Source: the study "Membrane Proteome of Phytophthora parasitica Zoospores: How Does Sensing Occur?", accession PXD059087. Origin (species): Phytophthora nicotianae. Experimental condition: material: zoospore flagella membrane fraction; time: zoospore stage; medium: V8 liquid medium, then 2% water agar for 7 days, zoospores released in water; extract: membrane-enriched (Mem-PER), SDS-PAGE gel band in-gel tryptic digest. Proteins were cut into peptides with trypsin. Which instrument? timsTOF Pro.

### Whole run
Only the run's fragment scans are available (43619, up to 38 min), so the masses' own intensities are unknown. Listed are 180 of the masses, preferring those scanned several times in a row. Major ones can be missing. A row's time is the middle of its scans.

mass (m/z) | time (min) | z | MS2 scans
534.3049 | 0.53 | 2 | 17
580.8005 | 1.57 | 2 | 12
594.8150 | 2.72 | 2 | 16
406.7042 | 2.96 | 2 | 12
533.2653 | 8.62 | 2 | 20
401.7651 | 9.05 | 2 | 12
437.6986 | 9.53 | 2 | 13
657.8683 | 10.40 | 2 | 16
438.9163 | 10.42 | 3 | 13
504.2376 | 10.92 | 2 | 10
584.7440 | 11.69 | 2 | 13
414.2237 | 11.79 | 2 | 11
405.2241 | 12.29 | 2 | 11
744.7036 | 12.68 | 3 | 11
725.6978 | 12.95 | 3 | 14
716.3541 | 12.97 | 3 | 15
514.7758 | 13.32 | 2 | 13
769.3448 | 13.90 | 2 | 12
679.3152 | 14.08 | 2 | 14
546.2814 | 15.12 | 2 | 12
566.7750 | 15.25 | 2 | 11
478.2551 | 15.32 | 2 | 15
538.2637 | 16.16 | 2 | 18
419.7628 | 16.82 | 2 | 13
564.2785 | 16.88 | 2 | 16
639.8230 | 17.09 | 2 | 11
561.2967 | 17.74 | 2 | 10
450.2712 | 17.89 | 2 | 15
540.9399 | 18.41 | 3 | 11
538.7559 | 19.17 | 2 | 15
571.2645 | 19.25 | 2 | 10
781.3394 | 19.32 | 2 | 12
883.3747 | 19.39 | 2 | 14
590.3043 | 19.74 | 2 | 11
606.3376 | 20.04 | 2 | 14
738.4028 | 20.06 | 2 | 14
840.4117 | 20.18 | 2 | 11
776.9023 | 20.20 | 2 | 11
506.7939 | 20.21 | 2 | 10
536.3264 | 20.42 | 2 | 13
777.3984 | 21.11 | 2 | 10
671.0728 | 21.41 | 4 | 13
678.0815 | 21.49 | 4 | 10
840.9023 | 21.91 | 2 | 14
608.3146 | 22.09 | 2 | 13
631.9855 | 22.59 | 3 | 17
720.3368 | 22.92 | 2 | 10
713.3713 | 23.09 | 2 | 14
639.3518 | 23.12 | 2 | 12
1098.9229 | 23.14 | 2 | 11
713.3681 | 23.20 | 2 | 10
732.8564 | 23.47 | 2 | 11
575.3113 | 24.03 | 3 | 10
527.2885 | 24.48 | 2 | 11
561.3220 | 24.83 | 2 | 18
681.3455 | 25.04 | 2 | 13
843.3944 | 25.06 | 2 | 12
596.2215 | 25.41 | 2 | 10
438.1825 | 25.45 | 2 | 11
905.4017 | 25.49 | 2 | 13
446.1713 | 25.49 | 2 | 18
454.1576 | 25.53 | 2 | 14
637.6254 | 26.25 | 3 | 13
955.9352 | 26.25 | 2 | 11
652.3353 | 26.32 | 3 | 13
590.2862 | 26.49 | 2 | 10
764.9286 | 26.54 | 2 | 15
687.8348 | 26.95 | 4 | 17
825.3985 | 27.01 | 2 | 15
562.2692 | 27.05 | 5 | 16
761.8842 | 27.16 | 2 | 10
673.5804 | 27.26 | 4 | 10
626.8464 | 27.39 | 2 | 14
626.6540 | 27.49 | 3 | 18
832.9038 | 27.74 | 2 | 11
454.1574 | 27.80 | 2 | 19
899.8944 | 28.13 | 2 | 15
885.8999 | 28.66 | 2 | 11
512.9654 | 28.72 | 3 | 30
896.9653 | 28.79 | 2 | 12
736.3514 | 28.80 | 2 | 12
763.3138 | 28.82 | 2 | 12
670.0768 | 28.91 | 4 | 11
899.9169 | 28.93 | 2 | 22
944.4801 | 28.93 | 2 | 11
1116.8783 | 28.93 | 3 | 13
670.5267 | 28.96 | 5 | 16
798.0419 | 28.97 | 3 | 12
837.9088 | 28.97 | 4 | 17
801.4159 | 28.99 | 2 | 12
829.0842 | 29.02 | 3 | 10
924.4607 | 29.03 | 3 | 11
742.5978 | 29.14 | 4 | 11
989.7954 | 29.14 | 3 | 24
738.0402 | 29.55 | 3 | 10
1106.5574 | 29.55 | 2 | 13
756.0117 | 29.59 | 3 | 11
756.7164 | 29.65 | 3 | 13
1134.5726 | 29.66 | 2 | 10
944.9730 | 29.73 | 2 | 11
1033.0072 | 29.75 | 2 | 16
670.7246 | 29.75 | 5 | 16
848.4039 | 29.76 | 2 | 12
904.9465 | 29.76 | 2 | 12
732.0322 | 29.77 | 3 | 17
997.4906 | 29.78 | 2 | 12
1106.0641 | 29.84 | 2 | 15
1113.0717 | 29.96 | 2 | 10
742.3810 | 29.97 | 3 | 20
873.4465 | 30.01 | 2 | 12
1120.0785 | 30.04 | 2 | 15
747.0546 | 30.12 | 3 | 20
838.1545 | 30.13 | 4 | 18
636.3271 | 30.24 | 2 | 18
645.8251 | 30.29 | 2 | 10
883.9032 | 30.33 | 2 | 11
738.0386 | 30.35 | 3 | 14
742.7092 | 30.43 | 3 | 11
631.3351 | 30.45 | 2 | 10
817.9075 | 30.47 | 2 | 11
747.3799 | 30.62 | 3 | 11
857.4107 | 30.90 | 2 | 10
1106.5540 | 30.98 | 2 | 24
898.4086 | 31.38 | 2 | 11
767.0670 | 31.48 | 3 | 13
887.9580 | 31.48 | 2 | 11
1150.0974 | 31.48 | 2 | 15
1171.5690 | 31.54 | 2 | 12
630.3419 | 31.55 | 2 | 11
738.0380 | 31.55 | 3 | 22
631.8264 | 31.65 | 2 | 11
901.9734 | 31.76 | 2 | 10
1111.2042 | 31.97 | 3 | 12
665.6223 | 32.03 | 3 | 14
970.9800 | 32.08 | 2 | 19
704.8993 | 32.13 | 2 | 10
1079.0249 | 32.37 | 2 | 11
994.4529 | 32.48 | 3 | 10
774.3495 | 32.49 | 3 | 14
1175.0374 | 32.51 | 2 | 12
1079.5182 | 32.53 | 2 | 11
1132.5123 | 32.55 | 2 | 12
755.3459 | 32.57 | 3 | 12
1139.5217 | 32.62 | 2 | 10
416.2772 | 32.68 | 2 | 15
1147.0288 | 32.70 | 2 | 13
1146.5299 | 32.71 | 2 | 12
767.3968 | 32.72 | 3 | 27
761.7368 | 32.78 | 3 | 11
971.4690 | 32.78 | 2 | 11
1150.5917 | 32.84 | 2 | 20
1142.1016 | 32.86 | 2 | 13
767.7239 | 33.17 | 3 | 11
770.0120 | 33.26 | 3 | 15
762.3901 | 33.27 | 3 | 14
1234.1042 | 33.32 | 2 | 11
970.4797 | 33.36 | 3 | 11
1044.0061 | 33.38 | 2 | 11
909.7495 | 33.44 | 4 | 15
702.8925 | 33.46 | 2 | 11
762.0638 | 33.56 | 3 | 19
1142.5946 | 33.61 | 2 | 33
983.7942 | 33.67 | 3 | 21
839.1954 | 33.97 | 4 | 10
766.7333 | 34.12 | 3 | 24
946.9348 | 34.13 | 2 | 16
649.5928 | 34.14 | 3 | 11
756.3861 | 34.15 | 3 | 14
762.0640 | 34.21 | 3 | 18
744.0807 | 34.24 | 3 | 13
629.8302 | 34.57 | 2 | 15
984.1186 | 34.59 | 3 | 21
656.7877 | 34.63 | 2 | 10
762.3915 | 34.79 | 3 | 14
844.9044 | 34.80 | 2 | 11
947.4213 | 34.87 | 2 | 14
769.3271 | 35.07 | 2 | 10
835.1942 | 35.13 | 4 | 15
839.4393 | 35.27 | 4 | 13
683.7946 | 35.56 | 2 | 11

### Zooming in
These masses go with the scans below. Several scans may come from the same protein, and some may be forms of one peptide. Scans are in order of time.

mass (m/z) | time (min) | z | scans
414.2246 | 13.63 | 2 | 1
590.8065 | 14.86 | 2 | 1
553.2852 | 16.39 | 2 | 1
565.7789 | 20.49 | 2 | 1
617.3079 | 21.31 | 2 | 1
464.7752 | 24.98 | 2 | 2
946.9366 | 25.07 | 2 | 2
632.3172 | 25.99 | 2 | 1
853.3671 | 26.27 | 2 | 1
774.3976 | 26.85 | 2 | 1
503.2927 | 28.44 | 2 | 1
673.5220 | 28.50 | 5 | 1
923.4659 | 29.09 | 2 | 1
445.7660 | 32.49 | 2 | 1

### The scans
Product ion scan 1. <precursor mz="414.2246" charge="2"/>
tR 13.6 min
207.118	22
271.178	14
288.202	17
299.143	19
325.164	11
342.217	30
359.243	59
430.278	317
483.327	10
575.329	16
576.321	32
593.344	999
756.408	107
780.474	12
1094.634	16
Peptide call: AYYAALR [confident]
Protein: 60S ribosomal protein L36 (AM587_10011527, W2P1E5)
Interpreted peaks: [(207.118, "a2"), (271.178, "y2-17"), (288.202, "y2"), (342.217, "y3-17"), (359.243, "y3"), (430.278, "y4"), (576.321, "y5-17"), (593.344, "y5"), (756.408, "y6")]

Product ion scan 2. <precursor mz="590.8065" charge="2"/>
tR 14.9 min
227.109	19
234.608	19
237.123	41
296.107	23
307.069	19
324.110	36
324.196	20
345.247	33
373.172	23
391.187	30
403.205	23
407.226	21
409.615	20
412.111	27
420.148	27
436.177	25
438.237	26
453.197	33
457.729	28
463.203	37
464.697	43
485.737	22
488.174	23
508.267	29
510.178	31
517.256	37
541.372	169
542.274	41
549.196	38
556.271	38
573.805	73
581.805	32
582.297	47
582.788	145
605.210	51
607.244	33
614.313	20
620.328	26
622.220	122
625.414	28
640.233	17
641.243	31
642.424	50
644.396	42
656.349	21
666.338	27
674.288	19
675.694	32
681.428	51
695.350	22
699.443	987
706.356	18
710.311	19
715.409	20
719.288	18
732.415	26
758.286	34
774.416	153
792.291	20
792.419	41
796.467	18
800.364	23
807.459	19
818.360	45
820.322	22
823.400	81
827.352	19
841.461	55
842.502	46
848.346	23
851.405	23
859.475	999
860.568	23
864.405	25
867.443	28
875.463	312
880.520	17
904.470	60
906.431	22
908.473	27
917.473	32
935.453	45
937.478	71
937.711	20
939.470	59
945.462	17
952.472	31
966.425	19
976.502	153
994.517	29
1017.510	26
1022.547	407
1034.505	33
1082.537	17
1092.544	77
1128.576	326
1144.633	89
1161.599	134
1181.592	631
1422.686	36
Peptide call: GTYC[+57.0215]GTPVVVK [confident]
Protein: Serine/threonine-protein kinase drkB (AM587_10009047, W2H680)
Interpreted peaks: [(345.247, "y3"), (541.372, "y5"), (581.805, "prec-18^2+"), (582.297, "prec-17^2+"), (622.220, "b6-18"), (640.233, "b6"), (642.424, "y6"), (681.428, "y7-18"), (699.443, "y7"), (719.288, "b7-18"), (818.360, "b8-18"), (841.461, "y8-18"), (859.475, "y8"), (1022.547, "y9"), (1034.505, "b10")]

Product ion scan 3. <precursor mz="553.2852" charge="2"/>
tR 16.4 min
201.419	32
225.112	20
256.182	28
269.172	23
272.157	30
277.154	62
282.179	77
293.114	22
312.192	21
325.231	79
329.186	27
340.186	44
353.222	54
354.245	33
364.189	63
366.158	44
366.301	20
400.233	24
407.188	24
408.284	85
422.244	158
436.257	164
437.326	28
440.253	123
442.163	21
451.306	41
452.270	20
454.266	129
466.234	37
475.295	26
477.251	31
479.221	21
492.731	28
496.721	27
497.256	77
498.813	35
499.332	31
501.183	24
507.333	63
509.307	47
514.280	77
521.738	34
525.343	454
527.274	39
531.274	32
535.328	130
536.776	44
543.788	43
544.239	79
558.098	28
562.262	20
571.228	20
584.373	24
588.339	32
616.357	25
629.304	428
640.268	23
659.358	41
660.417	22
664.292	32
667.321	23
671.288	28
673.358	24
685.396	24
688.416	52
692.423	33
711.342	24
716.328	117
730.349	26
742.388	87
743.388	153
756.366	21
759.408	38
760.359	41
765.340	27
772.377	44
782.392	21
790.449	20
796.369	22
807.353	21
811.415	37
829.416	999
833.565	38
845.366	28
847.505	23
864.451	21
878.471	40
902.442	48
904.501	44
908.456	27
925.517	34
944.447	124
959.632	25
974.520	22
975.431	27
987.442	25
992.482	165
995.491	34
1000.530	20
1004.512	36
Peptide call: IYSLDNAPGR [confident]
Protein: non-specific serine/threonine protein kinase (L914_09296, W2GSC6)
Interpreted peaks: [(277.154, "b2"), (364.189, "b3"), (400.233, "y4"), (497.256, "y5-17"), (514.280, "y5"), (629.304, "y6"), (742.388, "y7"), (760.359, "b7-17"), (811.415, "y8-18"), (829.416, "y8"), (992.482, "y9")]

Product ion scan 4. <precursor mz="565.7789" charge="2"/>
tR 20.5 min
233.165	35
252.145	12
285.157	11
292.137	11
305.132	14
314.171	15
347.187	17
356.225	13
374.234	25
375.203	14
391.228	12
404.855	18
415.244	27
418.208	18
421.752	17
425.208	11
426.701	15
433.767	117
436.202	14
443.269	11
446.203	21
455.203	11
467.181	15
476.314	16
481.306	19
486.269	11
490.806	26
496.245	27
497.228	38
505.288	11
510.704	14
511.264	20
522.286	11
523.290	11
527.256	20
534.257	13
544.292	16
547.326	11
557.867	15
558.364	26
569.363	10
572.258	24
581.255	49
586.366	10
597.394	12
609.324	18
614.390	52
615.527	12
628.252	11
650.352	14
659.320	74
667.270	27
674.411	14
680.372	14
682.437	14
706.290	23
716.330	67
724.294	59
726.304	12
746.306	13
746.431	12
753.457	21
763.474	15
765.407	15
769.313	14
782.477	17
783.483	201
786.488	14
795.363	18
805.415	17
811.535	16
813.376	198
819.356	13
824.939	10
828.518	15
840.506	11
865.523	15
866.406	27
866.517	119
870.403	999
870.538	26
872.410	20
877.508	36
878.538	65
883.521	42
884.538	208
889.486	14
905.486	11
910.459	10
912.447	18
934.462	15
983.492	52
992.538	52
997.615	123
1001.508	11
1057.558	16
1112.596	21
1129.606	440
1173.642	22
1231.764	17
Peptide call: FIGPGYAYDK [probable]
Protein: SCP domain-containing protein (L917_05865, W2LH18)
Interpreted peaks: [(233.165, "a2"), (415.244, "b4"), (425.208, "y3"), (426.701, "y8-18^2+"), (496.245, "y4"), (659.320, "y5"), (716.330, "y6"), (795.363, "y7-18"), (813.376, "y7"), (870.403, "y8"), (983.492, "y9")]

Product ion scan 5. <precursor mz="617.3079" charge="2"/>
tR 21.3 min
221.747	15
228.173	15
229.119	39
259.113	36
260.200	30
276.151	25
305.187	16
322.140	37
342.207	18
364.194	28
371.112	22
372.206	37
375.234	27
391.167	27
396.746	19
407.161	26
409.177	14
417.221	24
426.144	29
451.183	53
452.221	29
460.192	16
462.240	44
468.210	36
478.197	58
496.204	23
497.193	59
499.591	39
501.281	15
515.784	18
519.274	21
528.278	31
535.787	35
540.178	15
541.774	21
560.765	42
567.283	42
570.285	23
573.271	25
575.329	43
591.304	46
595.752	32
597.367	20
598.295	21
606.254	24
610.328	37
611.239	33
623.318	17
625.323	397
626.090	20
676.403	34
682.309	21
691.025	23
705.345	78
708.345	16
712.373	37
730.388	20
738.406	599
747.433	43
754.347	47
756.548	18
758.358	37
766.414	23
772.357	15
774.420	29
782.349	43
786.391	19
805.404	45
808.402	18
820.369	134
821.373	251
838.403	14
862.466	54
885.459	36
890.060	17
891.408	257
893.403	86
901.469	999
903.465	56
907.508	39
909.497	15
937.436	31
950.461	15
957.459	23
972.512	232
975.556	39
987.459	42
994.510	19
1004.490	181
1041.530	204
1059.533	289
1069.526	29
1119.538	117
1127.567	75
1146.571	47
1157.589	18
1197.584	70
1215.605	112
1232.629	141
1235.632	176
Peptide call: SSSAYLYSDLK [confident]
Protein: SCP domain-containing protein (L917_05865, W2LH18)
Interpreted peaks: [(229.119, "internal-DL"), (260.200, "y2"), (322.140, "internal-SAY"), (468.210, "a5"), (478.197, "b5-18"), (496.204, "b5"), (625.323, "y5"), (738.406, "y6"), (754.347, "b7-18"), (772.357, "b7"), (901.469, "y7"), (972.512, "y8"), (1041.530, "y9-18"), (1059.533, "y9"), (1146.571, "y10")]

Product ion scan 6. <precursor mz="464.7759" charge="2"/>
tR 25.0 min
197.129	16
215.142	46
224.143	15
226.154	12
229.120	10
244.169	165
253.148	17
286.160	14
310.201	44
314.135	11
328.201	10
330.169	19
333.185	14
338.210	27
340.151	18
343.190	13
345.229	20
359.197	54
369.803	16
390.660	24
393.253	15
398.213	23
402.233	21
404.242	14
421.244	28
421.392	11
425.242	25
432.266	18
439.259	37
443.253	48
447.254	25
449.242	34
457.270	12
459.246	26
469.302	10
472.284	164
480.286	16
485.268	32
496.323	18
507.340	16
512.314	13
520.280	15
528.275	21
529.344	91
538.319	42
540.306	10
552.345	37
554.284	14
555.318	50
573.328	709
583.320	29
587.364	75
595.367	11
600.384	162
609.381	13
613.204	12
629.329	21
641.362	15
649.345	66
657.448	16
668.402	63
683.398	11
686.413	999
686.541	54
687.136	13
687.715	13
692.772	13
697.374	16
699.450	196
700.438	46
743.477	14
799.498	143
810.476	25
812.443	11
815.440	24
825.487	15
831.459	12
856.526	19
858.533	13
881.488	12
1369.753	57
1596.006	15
Peptide call: ELLTLDPK [confident]
Protein: 40S ribosomal protein S9-1 (AM587_10004528, W2MR51)
Interpreted peaks: [(215.142, "a2"), (229.120, "internal-LD"), (244.169, "y2"), (330.169, "internal-TLD"), (338.210, "b3-18"), (359.197, "y3"), (439.259, "b4-18"), (443.253, "internal-LTLD"), (457.270, "b4"), (472.284, "y4"), (552.345, "b5-18"), (555.318, "y5-18"), (573.328, "y5"), (668.402, "y6-18"), (686.413, "y6"), (799.498, "y7")]

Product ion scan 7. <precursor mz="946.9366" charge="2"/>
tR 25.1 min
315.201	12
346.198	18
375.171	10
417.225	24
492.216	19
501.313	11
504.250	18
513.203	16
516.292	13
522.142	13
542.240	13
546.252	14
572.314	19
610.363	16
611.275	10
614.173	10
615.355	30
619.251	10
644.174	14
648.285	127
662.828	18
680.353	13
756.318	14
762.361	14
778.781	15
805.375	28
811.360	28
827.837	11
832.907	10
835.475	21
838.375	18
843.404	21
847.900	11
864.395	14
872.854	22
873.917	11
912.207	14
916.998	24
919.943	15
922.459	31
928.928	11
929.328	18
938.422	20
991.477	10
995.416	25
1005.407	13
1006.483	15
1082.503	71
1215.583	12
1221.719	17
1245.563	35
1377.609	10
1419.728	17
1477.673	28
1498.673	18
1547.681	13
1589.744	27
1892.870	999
Peptide call: FASADGVYC[+57.0215]SGYVVANGR [probable]
Protein: Ankyrin-1 (AM588_10003553, A0A0W8CZX4)
Interpreted peaks: [(417.225, "y4"), (492.216, "b5"), (516.292, "y5"), (615.355, "y6"), (811.360, "b8"), (864.395, "y17-18^2+"), (922.459, "y9"), (938.422, "prec-17^2+"), (1082.503, "y10"), (1245.563, "y11"), (1498.673, "y14-18"), (1547.681, "b15")]

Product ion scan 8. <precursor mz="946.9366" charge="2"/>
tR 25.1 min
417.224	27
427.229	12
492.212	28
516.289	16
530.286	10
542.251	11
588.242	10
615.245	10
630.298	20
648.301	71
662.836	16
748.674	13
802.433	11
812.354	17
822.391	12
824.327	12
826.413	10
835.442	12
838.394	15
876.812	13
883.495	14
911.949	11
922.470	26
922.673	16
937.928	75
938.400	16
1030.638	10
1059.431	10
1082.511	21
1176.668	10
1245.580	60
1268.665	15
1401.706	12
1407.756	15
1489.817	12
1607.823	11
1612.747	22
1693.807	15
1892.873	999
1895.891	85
Same precursor as scan 7 and at about the same time. The peaks in common include that scan's b5, y4, y5, y9, y10 and y11.
Peptide call: FASADGVYC[+57.0215]SGYVVANGR [probable]
Protein: Ankyrin-1 (AM588_10003553, A0A0W8CZX4)
Interpreted peaks: [(417.224, "y4"), (492.212, "b5"), (516.289, "y5"), (630.298, "b7-18"), (648.301, "b7"), (835.442, "y8"), (922.470, "y9"), (937.928, "prec-18^2+"), (1082.511, "y10"), (1245.580, "y11"), (1892.873, "prec")]

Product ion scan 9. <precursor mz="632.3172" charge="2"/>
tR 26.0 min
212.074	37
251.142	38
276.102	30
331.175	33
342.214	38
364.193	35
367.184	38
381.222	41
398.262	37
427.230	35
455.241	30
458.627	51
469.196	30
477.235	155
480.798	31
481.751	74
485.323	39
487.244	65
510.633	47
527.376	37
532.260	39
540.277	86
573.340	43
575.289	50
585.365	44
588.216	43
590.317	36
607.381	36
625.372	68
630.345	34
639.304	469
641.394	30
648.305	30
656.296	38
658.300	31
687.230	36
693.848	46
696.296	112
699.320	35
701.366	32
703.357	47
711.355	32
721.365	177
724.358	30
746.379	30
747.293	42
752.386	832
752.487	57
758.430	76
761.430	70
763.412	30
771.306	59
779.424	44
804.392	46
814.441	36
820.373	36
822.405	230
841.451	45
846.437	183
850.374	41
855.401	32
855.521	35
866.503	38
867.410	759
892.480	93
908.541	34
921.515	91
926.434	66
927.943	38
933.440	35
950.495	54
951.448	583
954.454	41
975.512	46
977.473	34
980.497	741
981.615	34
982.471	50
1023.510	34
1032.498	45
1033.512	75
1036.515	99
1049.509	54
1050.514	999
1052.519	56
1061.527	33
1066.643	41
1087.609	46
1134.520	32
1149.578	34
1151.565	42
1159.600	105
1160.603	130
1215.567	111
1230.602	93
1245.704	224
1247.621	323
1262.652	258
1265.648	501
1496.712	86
Peptide call: NVVETMLESNK [confident]
Protein: Serine/threonine-protein kinase drkB (AM587_10009047, W2H680)
Interpreted peaks: [(477.235, "y4"), (575.289, "y10^2+"), (590.317, "y5"), (656.296, "b6-18"), (703.357, "y6-18"), (721.365, "y6"), (804.392, "y7-18"), (822.405, "y7"), (933.440, "y8-18"), (951.448, "y8"), (1032.498, "y9-18"), (1050.514, "y9"), (1149.578, "y10")]

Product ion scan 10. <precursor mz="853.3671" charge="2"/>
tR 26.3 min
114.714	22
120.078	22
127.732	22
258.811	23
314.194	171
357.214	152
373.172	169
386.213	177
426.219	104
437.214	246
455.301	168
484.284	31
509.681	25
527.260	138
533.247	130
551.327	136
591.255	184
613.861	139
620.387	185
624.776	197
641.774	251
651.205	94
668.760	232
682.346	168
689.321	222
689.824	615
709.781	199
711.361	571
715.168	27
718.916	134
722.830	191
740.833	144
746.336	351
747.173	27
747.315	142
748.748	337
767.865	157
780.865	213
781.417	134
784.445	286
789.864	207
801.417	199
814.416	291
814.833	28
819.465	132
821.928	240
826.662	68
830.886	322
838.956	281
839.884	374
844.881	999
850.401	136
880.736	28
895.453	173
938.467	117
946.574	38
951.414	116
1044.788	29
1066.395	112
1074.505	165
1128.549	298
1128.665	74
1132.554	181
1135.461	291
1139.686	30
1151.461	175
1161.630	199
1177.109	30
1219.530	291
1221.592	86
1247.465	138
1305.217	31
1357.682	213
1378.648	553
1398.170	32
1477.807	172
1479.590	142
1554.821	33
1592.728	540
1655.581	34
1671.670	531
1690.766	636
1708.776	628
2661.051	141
Peptide call: no confident match

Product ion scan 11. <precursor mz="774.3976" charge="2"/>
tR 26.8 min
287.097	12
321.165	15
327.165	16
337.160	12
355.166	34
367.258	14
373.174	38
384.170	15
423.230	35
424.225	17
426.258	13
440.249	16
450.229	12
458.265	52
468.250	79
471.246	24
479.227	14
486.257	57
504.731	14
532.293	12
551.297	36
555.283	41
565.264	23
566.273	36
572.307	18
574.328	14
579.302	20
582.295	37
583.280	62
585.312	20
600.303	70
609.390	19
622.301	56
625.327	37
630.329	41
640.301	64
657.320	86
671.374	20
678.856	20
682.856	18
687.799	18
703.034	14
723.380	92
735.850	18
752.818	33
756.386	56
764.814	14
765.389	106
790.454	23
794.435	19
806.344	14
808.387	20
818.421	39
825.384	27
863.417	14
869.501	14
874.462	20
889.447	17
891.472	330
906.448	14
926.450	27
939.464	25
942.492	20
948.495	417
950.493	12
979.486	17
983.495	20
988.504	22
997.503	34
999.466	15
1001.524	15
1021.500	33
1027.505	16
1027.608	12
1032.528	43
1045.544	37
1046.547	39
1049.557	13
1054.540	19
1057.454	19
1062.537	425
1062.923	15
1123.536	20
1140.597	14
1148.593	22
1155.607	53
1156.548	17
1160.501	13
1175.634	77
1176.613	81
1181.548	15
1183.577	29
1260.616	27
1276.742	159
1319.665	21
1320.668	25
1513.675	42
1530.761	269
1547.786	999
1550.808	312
Peptide call: N[+0.9840]GVTLNGPATANYVR [probable]
Protein: Proteasome subunit beta (L914_03546, W2JLM1)
Interpreted peaks: [(327.165, "internal-GPAT"), (355.166, "b4-18"), (373.174, "b4"), (458.265, "a5"), (468.250, "b5-18"), (486.257, "b5"), (551.297, "y4"), (572.307, "a6"), (579.302, "y11-18^2+"), (582.295, "b6-18"), (583.280, "b6-17"), (600.303, "b6"), (630.329, "y12-17^2+"), (640.301, "b7-17"), (657.320, "b7"), (723.380, "y6"), (765.389, "prec-18^2+"), (808.387, "b9-17"), (891.472, "y8"), (926.450, "b10"), (948.495, "y9"), (979.486, "b11-18"), (997.503, "b11"), (1062.537, "y10"), (1175.634, "y11"), (1547.786, "prec")]

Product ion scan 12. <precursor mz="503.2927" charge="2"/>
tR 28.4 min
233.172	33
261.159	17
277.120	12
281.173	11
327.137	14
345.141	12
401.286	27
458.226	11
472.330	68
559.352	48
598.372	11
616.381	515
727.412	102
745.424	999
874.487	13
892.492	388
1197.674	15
Peptide call: LFEGSALLR [confident]
Protein: 40S ribosomal protein S9-1 (AM587_10004528, W2MR51)
Interpreted peaks: [(261.159, "b2"), (277.120, "internal-FE"), (345.141, "internal-EGSA"), (401.286, "y3"), (472.330, "y4"), (559.352, "y5"), (598.372, "y6-18"), (616.381, "y6"), (727.412, "y7-18"), (745.424, "y7"), (874.487, "y8-18"), (892.492, "y8")]

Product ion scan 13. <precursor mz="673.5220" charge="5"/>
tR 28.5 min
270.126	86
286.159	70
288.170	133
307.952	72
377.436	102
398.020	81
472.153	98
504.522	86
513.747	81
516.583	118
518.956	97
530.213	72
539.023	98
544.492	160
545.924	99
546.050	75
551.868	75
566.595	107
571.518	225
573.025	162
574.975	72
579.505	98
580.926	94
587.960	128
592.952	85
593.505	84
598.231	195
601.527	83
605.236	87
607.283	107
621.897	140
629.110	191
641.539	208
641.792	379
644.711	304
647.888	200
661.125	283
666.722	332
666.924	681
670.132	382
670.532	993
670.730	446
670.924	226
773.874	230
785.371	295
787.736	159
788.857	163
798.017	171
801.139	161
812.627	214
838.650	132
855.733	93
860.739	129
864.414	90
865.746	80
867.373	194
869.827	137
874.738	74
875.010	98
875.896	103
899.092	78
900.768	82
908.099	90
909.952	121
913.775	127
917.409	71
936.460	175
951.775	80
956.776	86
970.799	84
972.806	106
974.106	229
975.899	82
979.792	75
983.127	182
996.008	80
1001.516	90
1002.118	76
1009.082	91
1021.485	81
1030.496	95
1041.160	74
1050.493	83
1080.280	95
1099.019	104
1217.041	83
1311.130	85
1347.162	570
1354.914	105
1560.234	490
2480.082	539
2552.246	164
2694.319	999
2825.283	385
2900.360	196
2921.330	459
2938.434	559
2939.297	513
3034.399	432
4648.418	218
Peptide call: no peptide assigned

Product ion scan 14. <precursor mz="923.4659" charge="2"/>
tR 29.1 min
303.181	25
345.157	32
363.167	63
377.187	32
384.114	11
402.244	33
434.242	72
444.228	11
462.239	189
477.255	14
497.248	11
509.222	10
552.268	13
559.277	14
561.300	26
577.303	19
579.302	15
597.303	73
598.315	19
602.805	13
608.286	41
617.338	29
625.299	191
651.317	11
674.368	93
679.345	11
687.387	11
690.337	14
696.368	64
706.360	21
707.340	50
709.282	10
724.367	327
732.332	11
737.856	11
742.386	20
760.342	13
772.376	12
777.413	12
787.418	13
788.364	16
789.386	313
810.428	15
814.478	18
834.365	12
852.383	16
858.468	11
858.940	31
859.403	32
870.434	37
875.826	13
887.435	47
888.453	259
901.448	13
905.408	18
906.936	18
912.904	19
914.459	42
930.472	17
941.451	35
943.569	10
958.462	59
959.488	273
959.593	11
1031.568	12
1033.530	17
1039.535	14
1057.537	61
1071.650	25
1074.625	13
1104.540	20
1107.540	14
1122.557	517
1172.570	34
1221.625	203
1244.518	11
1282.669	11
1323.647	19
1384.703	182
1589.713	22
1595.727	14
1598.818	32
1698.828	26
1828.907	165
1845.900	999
Peptide call: FTNVYVYAVDGNTVQR [confident]
Protein: Ankyrin-1 (AM588_10003553, A0A0W8CZX4)
Interpreted peaks: [(303.181, "y2"), (345.157, "b3-18"), (363.167, "b3"), (402.244, "y3"), (434.242, "a4"), (444.228, "b4-18"), (462.239, "b4"), (597.303, "a5"), (602.805, "y11-17^2+"), (617.338, "y5"), (625.299, "b5"), (674.368, "y6"), (696.368, "a6"), (706.360, "b6-18"), (707.340, "b6-17"), (724.367, "b6"), (742.386, "y13^2+"), (789.386, "y7"), (870.434, "y8-18"), (887.435, "b7"), (888.453, "y8"), (914.459, "prec-18^2+"), (930.472, "a8"), (941.451, "b8-17"), (958.462, "b8"), (959.488, "y9"), (1039.535, "b9-18"), (1057.537, "b9"), (1104.540, "y10-18"), (1122.557, "y10"), (1172.570, "b10"), (1221.625, "y11"), (1384.703, "y12"), (1698.828, "y15")]

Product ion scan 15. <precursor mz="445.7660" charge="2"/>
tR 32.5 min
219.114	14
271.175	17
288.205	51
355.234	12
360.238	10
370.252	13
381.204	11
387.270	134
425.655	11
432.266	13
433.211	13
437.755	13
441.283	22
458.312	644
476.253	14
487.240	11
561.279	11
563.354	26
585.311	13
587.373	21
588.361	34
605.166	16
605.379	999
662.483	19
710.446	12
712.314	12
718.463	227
Peptide call: GDLFAVLR [probable]
Protein: Serine/threonine-protein kinase drkB (AM587_10009047, W2H680)
Interpreted peaks: [(219.114, "internal-FA"), (271.175, "y2-17"), (288.205, "y2"), (370.252, "y3-17"), (387.270, "y3"), (433.211, "b4"), (441.283, "y4-17"), (458.312, "y4"), (585.311, "b6-18"), (588.361, "y5-17"), (605.379, "y5"), (718.463, "y6")]

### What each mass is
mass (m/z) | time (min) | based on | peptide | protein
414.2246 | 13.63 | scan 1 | AYYAALR | 60S ribosomal protein L36 (W2P1E5)
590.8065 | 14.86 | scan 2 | GTYC[+57.0215]GTPVVVK | Serine/threonine-protein kinase drkB (W2H680)
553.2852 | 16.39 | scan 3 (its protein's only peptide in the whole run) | IYSLDNAPGR | non-specific serine/threonine protein kinase (W2GSC6) (rests on one peptide)
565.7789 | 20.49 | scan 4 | FIGPGYAYDK | SCP domain-containing protein (W2LH18)
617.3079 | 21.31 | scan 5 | SSSAYLYSDLK | SCP domain-containing protein (W2LH18)
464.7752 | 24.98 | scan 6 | ELLTLDPK | 40S ribosomal protein S9-1 (W2MR51)
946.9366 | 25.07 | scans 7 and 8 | FASADGVYC[+57.0215]SGYVVANGR | Ankyrin-1 (A0A0W8CZX4)
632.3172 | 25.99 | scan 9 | NVVETMLESNK | Serine/threonine-protein kinase drkB (W2H680)
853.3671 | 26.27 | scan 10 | no label | -
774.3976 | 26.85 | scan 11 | N[+0.9840]GVTLNGPATANYVR | Proteasome subunit beta (W2JLM1)
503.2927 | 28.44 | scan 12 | LFEGSALLR | 40S ribosomal protein S9-1 (W2MR51)
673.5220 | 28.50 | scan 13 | no label | -
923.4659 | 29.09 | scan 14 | FTNVYVYAVDGNTVQR | Ankyrin-1 (A0A0W8CZX4)
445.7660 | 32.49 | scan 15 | GDLFAVLR | Serine/threonine-protein kinase drkB (W2H680)

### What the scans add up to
- Scans 2, 9 and 15: 3 peptides of Serine/threonine-protein kinase drkB (AM587_10009047, W2H680). These scans cover residues 73-83, 112-122 and 176-183 of its 400 residues.
- Scans 4 and 5: 2 peptides of SCP domain-containing protein (L917_05865, W2LH18). These scans cover residues 126-146 of its 167 residues.
- Scans 6 and 12: 2 peptides of 40S ribosomal protein S9-1 (AM587_10004528, W2MR51). These scans cover residues 60-67 and 72-80 of its 192 residues.
- Scans 7, 8 and 14: 2 peptides of Ankyrin-1 (AM588_10003553, A0A0W8CZX4). These scans cover residues 615-632 and 653-668 of its 692 residues.